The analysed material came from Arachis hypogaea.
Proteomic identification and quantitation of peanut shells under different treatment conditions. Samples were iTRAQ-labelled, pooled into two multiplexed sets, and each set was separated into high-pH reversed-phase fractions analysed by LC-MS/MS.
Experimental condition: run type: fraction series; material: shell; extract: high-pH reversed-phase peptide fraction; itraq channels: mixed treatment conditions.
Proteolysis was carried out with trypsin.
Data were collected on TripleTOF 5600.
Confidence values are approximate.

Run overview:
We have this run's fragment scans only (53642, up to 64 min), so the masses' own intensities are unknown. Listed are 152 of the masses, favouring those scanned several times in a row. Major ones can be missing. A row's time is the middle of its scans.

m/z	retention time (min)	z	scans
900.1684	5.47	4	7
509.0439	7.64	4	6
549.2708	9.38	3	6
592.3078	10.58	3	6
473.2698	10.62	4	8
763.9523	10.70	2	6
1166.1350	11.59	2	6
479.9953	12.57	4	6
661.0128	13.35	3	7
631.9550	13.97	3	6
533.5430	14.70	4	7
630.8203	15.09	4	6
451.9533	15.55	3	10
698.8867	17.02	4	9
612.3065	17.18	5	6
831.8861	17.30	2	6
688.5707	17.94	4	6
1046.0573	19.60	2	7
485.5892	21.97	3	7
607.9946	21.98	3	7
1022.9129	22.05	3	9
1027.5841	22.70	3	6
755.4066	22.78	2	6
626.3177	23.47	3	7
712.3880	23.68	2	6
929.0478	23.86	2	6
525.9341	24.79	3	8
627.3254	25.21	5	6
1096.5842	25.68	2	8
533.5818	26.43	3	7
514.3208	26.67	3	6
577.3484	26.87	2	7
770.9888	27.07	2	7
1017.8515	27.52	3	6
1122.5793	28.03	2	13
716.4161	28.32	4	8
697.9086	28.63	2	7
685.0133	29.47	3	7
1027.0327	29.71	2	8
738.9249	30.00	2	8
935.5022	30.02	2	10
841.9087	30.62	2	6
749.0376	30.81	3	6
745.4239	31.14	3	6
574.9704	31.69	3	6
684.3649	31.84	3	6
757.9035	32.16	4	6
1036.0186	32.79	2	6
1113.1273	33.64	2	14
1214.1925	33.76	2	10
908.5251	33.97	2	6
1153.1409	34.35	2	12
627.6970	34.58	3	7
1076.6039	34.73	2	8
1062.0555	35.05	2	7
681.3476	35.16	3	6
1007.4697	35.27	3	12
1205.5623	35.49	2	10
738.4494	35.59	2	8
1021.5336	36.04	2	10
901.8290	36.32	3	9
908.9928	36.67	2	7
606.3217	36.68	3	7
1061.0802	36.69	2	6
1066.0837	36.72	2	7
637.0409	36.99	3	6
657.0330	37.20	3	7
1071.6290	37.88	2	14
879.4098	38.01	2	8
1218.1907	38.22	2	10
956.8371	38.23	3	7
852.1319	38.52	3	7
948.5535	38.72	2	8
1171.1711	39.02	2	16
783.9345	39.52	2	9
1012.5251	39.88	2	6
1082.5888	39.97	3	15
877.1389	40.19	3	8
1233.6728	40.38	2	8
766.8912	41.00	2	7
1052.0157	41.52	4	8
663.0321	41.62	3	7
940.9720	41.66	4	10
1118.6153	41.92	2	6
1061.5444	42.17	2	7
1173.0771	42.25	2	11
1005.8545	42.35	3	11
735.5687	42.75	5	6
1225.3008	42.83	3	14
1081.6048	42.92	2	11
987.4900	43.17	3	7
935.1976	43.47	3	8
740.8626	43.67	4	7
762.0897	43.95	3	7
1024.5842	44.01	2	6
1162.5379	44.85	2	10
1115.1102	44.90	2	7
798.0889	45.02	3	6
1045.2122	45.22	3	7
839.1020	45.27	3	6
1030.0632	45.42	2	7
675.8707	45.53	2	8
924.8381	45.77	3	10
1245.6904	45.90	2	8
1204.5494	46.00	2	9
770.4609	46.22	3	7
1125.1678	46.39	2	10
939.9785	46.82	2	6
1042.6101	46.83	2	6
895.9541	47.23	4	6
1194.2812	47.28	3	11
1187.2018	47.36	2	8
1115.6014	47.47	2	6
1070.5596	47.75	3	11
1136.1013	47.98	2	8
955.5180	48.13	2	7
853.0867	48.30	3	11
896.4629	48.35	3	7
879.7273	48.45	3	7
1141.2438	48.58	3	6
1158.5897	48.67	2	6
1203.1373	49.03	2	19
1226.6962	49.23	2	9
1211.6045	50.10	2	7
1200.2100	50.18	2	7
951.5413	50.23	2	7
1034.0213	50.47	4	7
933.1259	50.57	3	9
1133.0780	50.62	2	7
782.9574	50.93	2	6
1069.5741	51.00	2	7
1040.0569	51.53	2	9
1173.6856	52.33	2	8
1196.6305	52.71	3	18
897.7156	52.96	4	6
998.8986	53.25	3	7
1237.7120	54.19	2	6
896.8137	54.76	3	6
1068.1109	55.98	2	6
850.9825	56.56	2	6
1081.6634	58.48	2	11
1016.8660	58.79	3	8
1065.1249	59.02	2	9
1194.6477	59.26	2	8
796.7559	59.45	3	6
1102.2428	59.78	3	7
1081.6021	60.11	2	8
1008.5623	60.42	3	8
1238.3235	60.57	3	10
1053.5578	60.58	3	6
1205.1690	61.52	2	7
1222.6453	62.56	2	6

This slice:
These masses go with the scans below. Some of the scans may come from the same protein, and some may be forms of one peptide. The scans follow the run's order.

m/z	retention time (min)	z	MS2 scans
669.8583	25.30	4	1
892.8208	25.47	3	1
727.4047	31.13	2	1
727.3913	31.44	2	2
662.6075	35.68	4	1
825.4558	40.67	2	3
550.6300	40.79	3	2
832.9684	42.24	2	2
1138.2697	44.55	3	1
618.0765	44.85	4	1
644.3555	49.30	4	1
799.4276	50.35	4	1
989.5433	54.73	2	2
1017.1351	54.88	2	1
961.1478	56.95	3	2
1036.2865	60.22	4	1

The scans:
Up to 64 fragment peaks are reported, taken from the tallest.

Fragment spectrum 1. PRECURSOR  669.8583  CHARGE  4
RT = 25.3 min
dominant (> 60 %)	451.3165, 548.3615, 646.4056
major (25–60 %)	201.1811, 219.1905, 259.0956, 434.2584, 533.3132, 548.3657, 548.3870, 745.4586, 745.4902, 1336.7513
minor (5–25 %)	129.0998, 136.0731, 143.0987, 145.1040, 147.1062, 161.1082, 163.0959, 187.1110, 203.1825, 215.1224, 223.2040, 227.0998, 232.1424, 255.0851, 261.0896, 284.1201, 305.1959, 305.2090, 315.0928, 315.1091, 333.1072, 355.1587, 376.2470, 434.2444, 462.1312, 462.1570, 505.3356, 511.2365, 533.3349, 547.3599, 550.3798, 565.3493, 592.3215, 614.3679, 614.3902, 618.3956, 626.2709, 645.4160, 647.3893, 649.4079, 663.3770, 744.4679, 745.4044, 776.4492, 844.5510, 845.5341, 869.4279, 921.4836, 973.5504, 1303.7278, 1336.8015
Possible sequences:
1. [iTRAQ8plex]-EVLVVESENPEGAGVDVTPK[iTRAQ8plex]: fairly high
Assignments:
- intact tag, 305.2090
- int. PEGA, 355.1587
- b1, 434.2584
- y1, 451.3165
- a2, 505.3356
- b2, 533.3132
- y2, 548.3657
- b3, 646.4056
- y3, 649.4079
- b4, 745.4902
- b5, 844.5510
- b9, 1303.7278

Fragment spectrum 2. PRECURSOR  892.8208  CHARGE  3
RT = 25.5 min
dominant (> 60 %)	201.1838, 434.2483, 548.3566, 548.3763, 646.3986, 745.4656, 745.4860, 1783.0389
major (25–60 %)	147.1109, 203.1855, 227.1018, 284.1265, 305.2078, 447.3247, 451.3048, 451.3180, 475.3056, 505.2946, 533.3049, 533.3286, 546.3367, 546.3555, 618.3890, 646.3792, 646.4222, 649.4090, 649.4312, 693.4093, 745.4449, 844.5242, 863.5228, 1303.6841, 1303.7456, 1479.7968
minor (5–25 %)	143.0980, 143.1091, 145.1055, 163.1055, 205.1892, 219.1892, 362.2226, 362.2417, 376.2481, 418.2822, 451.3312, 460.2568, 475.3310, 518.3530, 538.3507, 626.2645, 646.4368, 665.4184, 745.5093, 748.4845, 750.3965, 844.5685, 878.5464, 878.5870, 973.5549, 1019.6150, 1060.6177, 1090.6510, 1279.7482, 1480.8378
Same neutral mass as scan 1, at another charge and at about the same time. Recurring here: that scan's b1, b3, b4, y1, y2 and y3.
Possible sequences:
1. [iTRAQ8plex]-EVLVVESENPEGAGVDVTPK[iTRAQ8plex]: high
Assignments:
- int. PEG, 284.1265
- b1, 434.2483
- y1, 451.3180
- b2, 533.3286
- y2, 548.3763
- b3, 646.3986
- y3, 649.4090
- b4, 745.4860
- y4, 748.4845
- y5, 863.5228
- y7, 1019.6150
- b7, 1060.6177
- y8, 1090.6510
- b9, 1303.6841

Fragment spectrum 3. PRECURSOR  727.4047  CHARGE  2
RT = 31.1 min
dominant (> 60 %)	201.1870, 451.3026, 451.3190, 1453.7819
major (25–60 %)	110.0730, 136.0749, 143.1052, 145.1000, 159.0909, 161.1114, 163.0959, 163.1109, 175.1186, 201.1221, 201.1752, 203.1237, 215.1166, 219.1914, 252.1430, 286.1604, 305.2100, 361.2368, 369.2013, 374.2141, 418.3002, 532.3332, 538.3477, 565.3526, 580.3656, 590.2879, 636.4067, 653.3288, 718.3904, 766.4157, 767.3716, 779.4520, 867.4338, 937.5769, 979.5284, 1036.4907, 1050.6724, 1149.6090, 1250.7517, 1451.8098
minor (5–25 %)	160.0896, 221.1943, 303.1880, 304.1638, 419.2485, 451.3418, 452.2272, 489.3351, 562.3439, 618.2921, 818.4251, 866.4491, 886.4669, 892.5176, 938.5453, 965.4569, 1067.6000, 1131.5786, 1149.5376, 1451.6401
Possible sequences:
1. [iTRAQ8plex]-LAFLDTDAAGR: fairly high
Assignments:
- y1, 175.1186
- y2-NH3, 215.1166
- intact tag, 305.2100
- y4, 374.2141
- b1, 418.3002
- b2, 489.3351
- y6, 590.2879
- b3, 636.4067
- parent-H2O++, 718.3904
- y9, 965.4569
- y10, 1036.4907

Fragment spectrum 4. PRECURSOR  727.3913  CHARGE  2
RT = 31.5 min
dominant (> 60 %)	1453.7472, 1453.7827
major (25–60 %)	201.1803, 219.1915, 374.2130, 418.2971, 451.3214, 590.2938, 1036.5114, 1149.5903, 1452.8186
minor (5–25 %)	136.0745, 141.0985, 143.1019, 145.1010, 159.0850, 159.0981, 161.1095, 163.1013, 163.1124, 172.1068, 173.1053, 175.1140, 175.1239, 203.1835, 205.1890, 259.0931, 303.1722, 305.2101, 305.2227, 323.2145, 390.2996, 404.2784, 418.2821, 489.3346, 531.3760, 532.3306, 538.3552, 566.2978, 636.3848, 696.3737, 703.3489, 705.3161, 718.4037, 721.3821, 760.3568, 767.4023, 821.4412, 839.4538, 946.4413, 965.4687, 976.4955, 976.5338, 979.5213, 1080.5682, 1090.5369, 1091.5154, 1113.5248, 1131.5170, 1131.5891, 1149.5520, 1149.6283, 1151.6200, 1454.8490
Same precursor as scan 3 and at about the same time. The peaks in common include scan 3's b1, b2, y4, y6, y9 and y10.
Possible sequences:
1. [iTRAQ8plex]-LAFLDTDAAGR: high
Assignments:
- y3, 303.1722
- intact tag, 305.2101
- y4, 374.2130
- a1, 390.2996
- b1, 418.2971
- b2, 489.3346
- y6, 590.2938
- y7, 705.3161
- parent-H2O++, 718.4037
- y9, 965.4687
- y10, 1036.5114
- b7, 1080.5682
- b8, 1151.6200

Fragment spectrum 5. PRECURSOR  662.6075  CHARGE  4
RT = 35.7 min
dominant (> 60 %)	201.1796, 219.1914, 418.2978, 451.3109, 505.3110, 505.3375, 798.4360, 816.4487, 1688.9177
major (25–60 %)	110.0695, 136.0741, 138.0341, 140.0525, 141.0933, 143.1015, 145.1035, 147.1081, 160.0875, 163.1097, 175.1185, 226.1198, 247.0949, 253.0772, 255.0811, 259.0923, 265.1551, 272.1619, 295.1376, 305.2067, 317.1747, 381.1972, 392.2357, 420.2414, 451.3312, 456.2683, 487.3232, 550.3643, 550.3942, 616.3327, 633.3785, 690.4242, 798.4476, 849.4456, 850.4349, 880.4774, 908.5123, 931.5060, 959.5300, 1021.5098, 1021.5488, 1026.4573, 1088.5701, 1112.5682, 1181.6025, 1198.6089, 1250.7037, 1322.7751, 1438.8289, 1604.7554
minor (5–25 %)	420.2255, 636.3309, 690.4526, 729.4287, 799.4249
Possible sequences:
1. [iTRAQ8plex]-LSPQSAASYVFRDEELVK[iTRAQ8plex]: fairly high
Assignments:
- imm. Y, 136.0741
- b1, 418.2978
- y1, 451.3109
- b2-H2O, 487.3232
- b2, 505.3375
- y2, 550.3942
- y12++, 880.4774
- b7, 959.5300
- y9, 1438.8289
- y11, 1688.9177

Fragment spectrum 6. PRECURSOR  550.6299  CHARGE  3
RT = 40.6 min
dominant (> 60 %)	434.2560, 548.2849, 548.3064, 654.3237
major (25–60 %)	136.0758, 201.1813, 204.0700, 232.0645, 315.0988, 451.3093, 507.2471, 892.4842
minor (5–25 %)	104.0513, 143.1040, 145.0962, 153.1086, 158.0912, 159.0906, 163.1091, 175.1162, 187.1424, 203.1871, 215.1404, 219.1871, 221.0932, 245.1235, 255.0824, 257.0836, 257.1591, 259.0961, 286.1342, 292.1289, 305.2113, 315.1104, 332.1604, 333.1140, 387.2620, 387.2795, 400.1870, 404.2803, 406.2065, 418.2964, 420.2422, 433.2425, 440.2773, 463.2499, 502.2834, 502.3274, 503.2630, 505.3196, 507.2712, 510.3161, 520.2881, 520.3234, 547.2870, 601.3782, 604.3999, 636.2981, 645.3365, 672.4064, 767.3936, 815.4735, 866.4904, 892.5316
Possible sequences:
1. [iTRAQ8plex]-ENPLGYAVDLVR: high
Assignments:
- imm. Y, 136.0758
- y1-NH3, 158.0912
- y1, 175.1162
- y2-NH3, 257.1591
- int. GYA, 292.1289
- intact tag, 305.2113
- b1, 434.2560
- b2, 548.3064
- y5, 601.3782
- y6, 672.4064
- y8, 892.4842

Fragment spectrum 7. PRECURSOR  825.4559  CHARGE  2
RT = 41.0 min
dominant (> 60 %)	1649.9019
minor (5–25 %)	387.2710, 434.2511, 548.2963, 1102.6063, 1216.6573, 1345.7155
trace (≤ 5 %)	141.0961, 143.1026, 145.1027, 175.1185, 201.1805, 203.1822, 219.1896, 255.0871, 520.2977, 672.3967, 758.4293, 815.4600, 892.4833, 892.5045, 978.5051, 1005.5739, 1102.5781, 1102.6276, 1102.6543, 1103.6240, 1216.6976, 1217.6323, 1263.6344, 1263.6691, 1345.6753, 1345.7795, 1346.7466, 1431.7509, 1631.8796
The same neutral mass as scan 6, in a different charge state and at about the same time. The peaks in common include scan 6's b1, b2, y1, y6 and y8.
Possible sequences:
1. [iTRAQ8plex]-ENPLGYAVDLVR: high
Assignments:
- y1, 175.1185
- y3, 387.2710
- b1, 434.2511
- a2, 520.2977
- b2, 548.2963
- y6, 672.3967
- b4, 758.4293
- b5, 815.4600
- y8, 892.4833
- b6, 978.5051
- y9, 1005.5739
- y10, 1102.6276
- y10 M+1, 1103.6240
- y11, 1216.6573
- b9, 1263.6691
- parent, 1649.9019

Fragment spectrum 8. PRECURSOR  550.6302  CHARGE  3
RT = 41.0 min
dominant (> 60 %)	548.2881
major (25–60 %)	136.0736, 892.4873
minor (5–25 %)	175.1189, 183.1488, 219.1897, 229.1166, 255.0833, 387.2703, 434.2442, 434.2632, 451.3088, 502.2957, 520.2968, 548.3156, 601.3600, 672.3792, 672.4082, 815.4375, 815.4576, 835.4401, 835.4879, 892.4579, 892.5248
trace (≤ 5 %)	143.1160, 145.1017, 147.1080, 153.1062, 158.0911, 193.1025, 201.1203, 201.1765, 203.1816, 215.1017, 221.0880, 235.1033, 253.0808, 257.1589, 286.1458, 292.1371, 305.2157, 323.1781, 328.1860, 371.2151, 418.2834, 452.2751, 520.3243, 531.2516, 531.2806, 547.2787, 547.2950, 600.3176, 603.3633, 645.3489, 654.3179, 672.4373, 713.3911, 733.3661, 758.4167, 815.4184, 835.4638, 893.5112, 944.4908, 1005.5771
The same precursor as scan 6 and at about the same time. Recurring here: that scan's b1, y1, y6 and y8.
Possible sequences:
1. [iTRAQ8plex]-ENPLGYAVDLVR: high
Assignments:
- imm. Y, 136.0736
- y1-NH3, 158.0911
- y1, 175.1189
- int. VD, 215.1017
- int. DL, 229.1166
- y2-NH3, 257.1589
- y6-NH3++, 328.1860
- y3, 387.2703
- b1, 434.2632
- y4, 502.2957
- a2, 520.2968
- b2-NH3, 531.2806
- b2, 548.2881
- y11-NH3++, 600.3176
- y5, 601.3600
- b3, 645.3489
- y6, 672.4082
- b5, 815.4576
- y7, 835.4638
- y8, 892.4873
- y9, 1005.5771

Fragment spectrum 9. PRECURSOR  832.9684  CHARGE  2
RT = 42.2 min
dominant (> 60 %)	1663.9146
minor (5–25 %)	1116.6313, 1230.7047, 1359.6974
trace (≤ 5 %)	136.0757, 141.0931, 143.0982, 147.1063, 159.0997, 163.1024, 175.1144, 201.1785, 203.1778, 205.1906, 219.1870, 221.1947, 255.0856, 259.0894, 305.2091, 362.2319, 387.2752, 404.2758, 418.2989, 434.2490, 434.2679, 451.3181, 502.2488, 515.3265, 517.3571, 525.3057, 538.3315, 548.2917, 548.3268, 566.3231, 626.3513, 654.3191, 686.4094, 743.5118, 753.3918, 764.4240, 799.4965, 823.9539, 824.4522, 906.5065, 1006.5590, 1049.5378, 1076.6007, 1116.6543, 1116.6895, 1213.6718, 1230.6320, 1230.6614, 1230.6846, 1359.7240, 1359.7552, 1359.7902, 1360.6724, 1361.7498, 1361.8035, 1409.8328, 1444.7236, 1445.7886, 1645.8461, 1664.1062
Possible sequences:
1. [iTRAQ8plex]-ENPLGYAVELVR as its M+1 isotope: medium
Assignments:
- imm. Y, 136.0757
- y1, 175.1144
- intact tag, 305.2091
- y3, 387.2752
- b1, 434.2490
- b2, 548.2917
- y6, 686.4094
- parent-NH3++, 823.9539
- parent-NH3++ M+1, 824.4522
- y8, 906.5065
- b7, 1049.5378
- y10, 1116.6313
- y11-NH3, 1213.6718
- y11, 1230.6846
- parent, 1663.9146

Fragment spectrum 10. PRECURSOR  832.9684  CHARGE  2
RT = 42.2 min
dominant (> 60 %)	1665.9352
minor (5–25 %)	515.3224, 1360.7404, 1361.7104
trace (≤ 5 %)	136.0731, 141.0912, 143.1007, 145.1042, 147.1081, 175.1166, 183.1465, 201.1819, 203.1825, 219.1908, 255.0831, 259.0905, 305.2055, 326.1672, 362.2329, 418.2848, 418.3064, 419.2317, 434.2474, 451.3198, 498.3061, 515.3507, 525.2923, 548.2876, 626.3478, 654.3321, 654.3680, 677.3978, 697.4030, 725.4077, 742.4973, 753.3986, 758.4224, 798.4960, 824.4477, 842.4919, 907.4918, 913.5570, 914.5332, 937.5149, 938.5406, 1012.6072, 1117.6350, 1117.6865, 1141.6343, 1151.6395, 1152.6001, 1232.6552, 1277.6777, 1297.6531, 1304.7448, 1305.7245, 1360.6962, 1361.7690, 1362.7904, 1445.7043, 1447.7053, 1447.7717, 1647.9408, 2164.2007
Possible sequences:
1. [iTRAQ8plex]-ENPLGYAVELVR as its M+1 isotope: low
Assignments:
- imm. Y, 136.0731
- y1, 175.1166
- intact tag, 305.2055
- b1, 434.2474
- b2, 548.2876
- b4, 758.4224

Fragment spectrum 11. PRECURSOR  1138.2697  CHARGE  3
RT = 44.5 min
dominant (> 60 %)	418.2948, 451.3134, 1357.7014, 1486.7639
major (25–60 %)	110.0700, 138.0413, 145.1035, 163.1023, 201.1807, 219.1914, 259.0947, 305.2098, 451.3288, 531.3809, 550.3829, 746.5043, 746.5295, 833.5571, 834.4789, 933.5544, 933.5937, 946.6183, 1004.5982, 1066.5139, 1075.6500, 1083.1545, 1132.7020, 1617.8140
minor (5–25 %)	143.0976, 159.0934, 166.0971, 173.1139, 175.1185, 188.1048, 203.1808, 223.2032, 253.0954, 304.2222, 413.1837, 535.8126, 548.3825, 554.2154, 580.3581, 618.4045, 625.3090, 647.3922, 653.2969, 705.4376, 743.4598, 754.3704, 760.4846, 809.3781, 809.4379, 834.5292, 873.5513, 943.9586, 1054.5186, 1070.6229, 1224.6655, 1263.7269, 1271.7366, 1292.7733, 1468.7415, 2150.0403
Possible sequences:
1. [iTRAQ8plex]-ISLSEVHTADEMWTSGTMGELSPVVK[iTRAQ8plex]: high
Assignments:
- imm. H, 110.0700
- imm. W, 159.0934
- intact tag, 305.2098
- b1, 418.2948
- y1, 451.3134
- b7++, 535.8126
- y2, 550.3829
- b3, 618.4045
- b4, 705.4376
- y4, 746.5043
- b5, 834.4789
- b6, 933.5544
- b14-H2O++, 943.9586
- y6, 946.6183
- b17-H2O++, 1066.5139
- b7, 1070.6229
- y7, 1075.6500
- y8, 1132.7020
- b9-H2O, 1224.6655
- y9, 1263.7269
- b10, 1357.7014
- b11-H2O, 1468.7415
- b11, 1486.7639
- b12, 1617.8140
- b17, 2150.0403

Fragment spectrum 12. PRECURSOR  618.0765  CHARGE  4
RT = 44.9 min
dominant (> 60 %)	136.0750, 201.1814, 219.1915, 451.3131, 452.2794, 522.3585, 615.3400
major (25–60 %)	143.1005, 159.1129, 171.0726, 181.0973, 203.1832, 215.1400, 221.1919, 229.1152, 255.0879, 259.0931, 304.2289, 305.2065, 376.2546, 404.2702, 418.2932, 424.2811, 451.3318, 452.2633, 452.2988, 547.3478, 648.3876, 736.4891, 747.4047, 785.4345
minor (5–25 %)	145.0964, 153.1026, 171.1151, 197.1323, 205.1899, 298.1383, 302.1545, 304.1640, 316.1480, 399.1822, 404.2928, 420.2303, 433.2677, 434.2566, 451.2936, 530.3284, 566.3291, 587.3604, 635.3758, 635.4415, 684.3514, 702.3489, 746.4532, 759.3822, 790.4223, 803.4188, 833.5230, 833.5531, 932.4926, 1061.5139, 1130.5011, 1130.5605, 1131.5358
Possible sequences:
1. [iTRAQ8plex]-FYSTEESVELFPTLAK[iTRAQ8plex]: high
Assignments:
- imm. Y, 136.0750
- int. ESV-H2O, 298.1383
- int. ESV, 316.1480
- a1, 424.2811
- y1, 451.3131
- b1, 452.2794
- y2, 522.3585
- y7++, 547.3478
- a2, 587.3604
- b2, 615.3400
- y3, 635.4415
- y4, 736.4891
- b4, 803.4188
- y5, 833.5531
- b6, 1061.5139

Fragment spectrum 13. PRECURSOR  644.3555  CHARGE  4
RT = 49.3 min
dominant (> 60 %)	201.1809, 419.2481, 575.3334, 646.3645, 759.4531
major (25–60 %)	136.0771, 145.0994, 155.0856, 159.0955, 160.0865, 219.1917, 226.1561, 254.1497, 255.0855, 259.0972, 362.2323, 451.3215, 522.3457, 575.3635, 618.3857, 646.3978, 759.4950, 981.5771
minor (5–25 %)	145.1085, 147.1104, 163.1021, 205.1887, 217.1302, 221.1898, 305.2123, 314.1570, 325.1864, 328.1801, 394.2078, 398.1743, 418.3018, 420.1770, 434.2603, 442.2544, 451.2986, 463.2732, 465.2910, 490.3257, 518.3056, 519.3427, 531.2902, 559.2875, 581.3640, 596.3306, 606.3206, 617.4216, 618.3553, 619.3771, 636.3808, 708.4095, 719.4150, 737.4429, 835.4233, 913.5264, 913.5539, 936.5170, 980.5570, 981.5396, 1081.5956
Possible sequences:
1. [iTRAQ8plex]-GGVGAIPGVASFYIPFTNAK[iTRAQ8plex]: fairly high
Assignments:
- imm. Y, 136.0771
- int. PGV, 254.1497
- intact tag, 305.2123
- int. PGVA, 325.1864
- b1, 362.2323
- b2, 419.2481
- y1, 451.3215
- a3, 490.3257
- y2, 522.3457
- int. PGVASF, 559.2875
- y3-H2O, 618.3857
- y3-NH3, 619.3771
- y4, 737.4429
- b6, 759.4531
- b8, 913.5539
- y6, 981.5771

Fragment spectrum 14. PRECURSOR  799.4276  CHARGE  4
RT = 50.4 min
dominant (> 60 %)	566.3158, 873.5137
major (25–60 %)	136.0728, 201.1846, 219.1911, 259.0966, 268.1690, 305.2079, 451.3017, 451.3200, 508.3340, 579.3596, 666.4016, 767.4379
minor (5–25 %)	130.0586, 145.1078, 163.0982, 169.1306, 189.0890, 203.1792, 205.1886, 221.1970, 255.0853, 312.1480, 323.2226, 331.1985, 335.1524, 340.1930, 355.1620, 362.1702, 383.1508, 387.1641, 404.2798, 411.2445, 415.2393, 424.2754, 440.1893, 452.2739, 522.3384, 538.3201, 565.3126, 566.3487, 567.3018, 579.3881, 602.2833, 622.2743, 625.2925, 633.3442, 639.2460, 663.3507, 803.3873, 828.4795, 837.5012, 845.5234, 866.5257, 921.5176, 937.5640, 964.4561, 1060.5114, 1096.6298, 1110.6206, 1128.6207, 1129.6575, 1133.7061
Possible sequences:
1. [iTRAQ8plex]-FNPPLPTGYYGNAFAFPVAVTSAGK[iTRAQ8plex]: fairly high
Assignments:
- imm. Y, 136.0728
- y1, 451.3200
- b1, 452.2739
- y2, 508.3340
- a2, 538.3201
- b2, 566.3158
- y3, 579.3881
- y4, 666.4016
- y5, 767.4379
- y6, 866.5257
- b5, 873.5137
- y7, 937.5640
- b8-H2O, 1110.6206
- b8, 1128.6207

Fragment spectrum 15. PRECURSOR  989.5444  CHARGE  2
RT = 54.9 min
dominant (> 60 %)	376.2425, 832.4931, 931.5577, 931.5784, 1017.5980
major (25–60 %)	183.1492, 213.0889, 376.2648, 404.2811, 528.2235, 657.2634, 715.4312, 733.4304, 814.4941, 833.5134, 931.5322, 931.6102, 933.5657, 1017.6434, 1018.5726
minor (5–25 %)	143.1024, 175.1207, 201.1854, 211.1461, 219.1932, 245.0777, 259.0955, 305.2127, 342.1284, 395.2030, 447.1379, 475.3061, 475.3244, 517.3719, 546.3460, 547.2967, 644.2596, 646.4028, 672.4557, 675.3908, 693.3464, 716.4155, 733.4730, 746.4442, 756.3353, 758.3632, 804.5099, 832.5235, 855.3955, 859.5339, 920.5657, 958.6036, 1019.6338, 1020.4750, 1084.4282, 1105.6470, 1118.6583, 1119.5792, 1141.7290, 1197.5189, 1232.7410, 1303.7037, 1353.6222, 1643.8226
Possible sequences:
1. [iTRAQ8plex]-AVAEALVFYYPFAGR: high
Assignments:
- y1, 175.1207
- b1, 376.2425
- b2, 475.3244
- b3, 546.3460
- y5, 547.2967
- b4, 675.3908
- y6-NH3, 693.3464
- b5, 746.4442
- b6, 859.5339
- b7, 958.6036
- y8, 1020.4750
- b8, 1105.6470
- y9, 1119.5792
- y11, 1303.7037

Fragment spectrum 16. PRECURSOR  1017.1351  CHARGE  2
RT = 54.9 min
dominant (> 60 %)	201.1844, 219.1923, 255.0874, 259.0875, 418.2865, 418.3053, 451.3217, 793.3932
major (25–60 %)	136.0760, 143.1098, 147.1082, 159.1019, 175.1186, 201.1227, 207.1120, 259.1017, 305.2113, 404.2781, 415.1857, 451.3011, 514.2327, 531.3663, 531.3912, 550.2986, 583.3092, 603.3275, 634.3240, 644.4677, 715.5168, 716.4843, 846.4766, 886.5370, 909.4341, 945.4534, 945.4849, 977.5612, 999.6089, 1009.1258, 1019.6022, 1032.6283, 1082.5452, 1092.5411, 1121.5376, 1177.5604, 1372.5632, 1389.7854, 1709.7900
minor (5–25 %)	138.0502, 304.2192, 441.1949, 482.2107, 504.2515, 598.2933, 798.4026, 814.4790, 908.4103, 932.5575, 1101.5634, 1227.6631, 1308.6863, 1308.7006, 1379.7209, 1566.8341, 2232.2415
Possible sequences:
1. [iTRAQ8plex]-LILAILDNQNLGK[iTRAQ8plex]: fairly high
Assignments:
- intact tag, 305.2113
- y1, 451.3217
- b2, 531.3912
- b3, 644.4677
- y6, 977.5612
- y10, 1389.7854

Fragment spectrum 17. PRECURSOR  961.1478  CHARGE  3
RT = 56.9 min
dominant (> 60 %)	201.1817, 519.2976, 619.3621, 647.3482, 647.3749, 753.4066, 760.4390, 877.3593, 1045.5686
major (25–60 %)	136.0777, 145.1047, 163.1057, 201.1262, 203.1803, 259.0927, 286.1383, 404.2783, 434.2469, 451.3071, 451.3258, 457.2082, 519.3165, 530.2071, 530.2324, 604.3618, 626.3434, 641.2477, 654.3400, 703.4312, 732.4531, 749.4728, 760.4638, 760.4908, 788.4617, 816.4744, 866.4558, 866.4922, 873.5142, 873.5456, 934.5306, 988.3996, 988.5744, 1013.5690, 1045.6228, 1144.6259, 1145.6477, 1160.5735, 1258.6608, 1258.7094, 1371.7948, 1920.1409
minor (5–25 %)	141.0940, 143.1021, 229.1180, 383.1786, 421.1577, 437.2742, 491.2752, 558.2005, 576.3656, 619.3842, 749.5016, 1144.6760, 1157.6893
Possible sequences:
1. [iTRAQ8plex]-VDQIIDGVNIYDILEPC[Carbamidomethyl]YHATE: high
Assignments:
- imm. Y, 136.0777
- int. PC[Carbamidomethyl]Y, 421.1577
- y4, 457.2082
- b2, 519.3165
- a3, 619.3842
- b3, 647.3749
- b4, 760.4638
- b5, 873.5456
- y7, 877.3593
- y8-H2O, 988.3996
- b6, 988.5744
- b8, 1144.6760
- b9, 1258.7094
- b10, 1371.7948

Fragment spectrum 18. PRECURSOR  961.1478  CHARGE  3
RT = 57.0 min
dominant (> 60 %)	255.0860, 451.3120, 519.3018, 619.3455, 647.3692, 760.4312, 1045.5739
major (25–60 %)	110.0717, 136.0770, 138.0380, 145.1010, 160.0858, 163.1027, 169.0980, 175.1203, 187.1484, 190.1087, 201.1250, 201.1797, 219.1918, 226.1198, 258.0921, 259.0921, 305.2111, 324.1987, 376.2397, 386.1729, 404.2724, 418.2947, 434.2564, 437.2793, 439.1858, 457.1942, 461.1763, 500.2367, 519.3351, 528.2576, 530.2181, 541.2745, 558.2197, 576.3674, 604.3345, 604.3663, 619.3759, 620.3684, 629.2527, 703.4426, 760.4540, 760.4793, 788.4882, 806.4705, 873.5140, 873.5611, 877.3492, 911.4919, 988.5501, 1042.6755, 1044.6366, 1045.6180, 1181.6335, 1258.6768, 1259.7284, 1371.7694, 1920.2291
Same precursor as scan 17 and at about the same time. The peaks in common include that scan's b3, b4, b10 and y7.
Possible sequences:
1. [iTRAQ8plex]-VDQIIDGVNIYDILEPC[Carbamidomethyl]YHATE: fairly high
Assignments:
- imm. H, 110.0717
- imm. Y, 136.0770
- intact tag, 305.2111
- b1, 404.2724
- y7++, 439.1858
- y4, 457.1942
- b2, 519.3018
- a3, 619.3759
- b3, 647.3692
- b4, 760.4540
- b5, 873.5140
- y7, 877.3492
- b6, 988.5501
- b7, 1045.5739
- b9, 1258.6768
- b10, 1371.7694

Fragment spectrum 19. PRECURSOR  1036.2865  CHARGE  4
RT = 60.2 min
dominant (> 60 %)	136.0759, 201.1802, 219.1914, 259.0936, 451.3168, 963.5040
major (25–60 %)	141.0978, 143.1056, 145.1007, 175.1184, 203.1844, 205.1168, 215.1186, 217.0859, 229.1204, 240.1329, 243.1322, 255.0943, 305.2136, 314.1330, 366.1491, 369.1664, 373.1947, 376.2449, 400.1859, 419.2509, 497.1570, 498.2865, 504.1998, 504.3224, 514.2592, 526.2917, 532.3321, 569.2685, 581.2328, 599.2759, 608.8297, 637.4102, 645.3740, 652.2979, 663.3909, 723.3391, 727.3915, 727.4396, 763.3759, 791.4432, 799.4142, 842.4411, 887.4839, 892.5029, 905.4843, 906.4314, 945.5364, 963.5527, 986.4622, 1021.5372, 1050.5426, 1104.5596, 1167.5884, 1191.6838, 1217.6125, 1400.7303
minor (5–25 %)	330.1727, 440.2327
Possible sequences:
1. [iTRAQ8plex]-ASSIQTASTTELDAVSAFSEIVPDTVIFDDFEK[iTRAQ8plex]: fairly high
Assignments:
- int. PDT, 314.1330
- b1, 376.2449
- y1, 451.3168
- b4-H2O, 645.3740
- b4, 663.3909
- y3, 727.4396
- b5, 791.4432
- y4, 842.4411
- b6, 892.5029
- b7-H2O, 945.5364
- b7, 963.5527
- y6, 1104.5596
- y7, 1217.6125
- y9-NH3, 1400.7303

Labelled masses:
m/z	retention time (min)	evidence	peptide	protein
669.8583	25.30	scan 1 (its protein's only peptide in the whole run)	[iTRAQ8plex]-EVLVVESENPEGAGVDVTPK[iTRAQ8plex]	Peptidase S9 prolyl oligopeptidase catalytic domain-containing protein (A0A445EWY5) (rests on one peptide)
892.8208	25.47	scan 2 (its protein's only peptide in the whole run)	[iTRAQ8plex]-EVLVVESENPEGAGVDVTPK[iTRAQ8plex]	Peptidase S9 prolyl oligopeptidase catalytic domain-containing protein (A0A445EWY5) (rests on one peptide)
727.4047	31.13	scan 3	[iTRAQ8plex]-LAFLDTDAAGR	Glycerol-3-phosphate dehydrogenase (A0A445AH56)
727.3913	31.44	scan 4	[iTRAQ8plex]-LAFLDTDAAGR	Glycerol-3-phosphate dehydrogenase (A0A445AH56)
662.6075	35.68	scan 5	[iTRAQ8plex]-LSPQSAASYVFRDEELVK[iTRAQ8plex]	transaldolase (A0A445ASR2)
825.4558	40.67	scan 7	[iTRAQ8plex]-ENPLGYAVDLVR	Benzyl alcohol O-benzoyltransferase (A0A444XZD6)
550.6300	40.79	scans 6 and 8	[iTRAQ8plex]-ENPLGYAVDLVR	Benzyl alcohol O-benzoyltransferase (A0A444XZD6)
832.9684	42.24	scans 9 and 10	[iTRAQ8plex]-ENPLGYAVELVR as its M+1 isotope (uncertain)	a variant or close relative of Benzyl alcohol O-benzoyltransferase (A0A444XZD6), if the peptide is right
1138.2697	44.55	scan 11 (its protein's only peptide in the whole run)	[iTRAQ8plex]-ISLSEVHTADEMWTSGTMGELSPVVK[iTRAQ8plex]	FAM86 N-terminal domain-containing protein (A0A445CNL7) (rests on one peptide)
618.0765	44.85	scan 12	[iTRAQ8plex]-FYSTEESVELFPTLAK[iTRAQ8plex]	Glycerol-3-phosphate dehydrogenase (A0A445AH56)
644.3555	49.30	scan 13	[iTRAQ8plex]-GGVGAIPGVASFYIPFTNAK[iTRAQ8plex]	Benzyl alcohol O-benzoyltransferase (A0A444XZD6)
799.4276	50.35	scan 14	[iTRAQ8plex]-FNPPLPTGYYGNAFAFPVAVTSAGK[iTRAQ8plex]	Benzyl alcohol O-benzoyltransferase (A0A444XZD6)
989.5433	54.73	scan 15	[iTRAQ8plex]-AVAEALVFYYPFAGR	Benzyl alcohol O-benzoyltransferase (A0A444XZD6)
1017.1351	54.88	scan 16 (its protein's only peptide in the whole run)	[iTRAQ8plex]-LILAILDNQNLGK[iTRAQ8plex]	SS18 N-terminal domain-containing protein (A0A445DZU3) (rests on one peptide)
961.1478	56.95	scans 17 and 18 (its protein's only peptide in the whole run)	[iTRAQ8plex]-VDQIIDGVNIYDILEPC[Carbamidomethyl]YHATE	Carboxypeptidase (A0A444XDS2) (rests on one peptide)
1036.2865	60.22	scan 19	[iTRAQ8plex]-ASSIQTASTTELDAVSAFSEIVPDTVIFDDFEK[iTRAQ8plex]	transaldolase (A0A445ASR2)

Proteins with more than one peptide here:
- Scans 3, 4 and 12: 2 peptides of Glycerol-3-phosphate dehydrogenase (Ahy_B02g059705, A0A445AH56). These scans cover residues 201-216 and 574-584 of its 632 residues.
- Scans 5 and 19: 2 peptides of transaldolase (Ahy_B01g053827, A0A445ASR2). These scans cover residues 55-87 and 355-372 of its 417 residues.
- Scans 6, 7, 8, 13, 14 and 15: 4 peptides of Benzyl alcohol O-benzoyltransferase (Ahy_B08g089998, A0A444XZD6). These scans cover residues 72-86, 299-323, 326-337 and 397-416 of its 462 residues. Scans 9 and 10 may belong here too.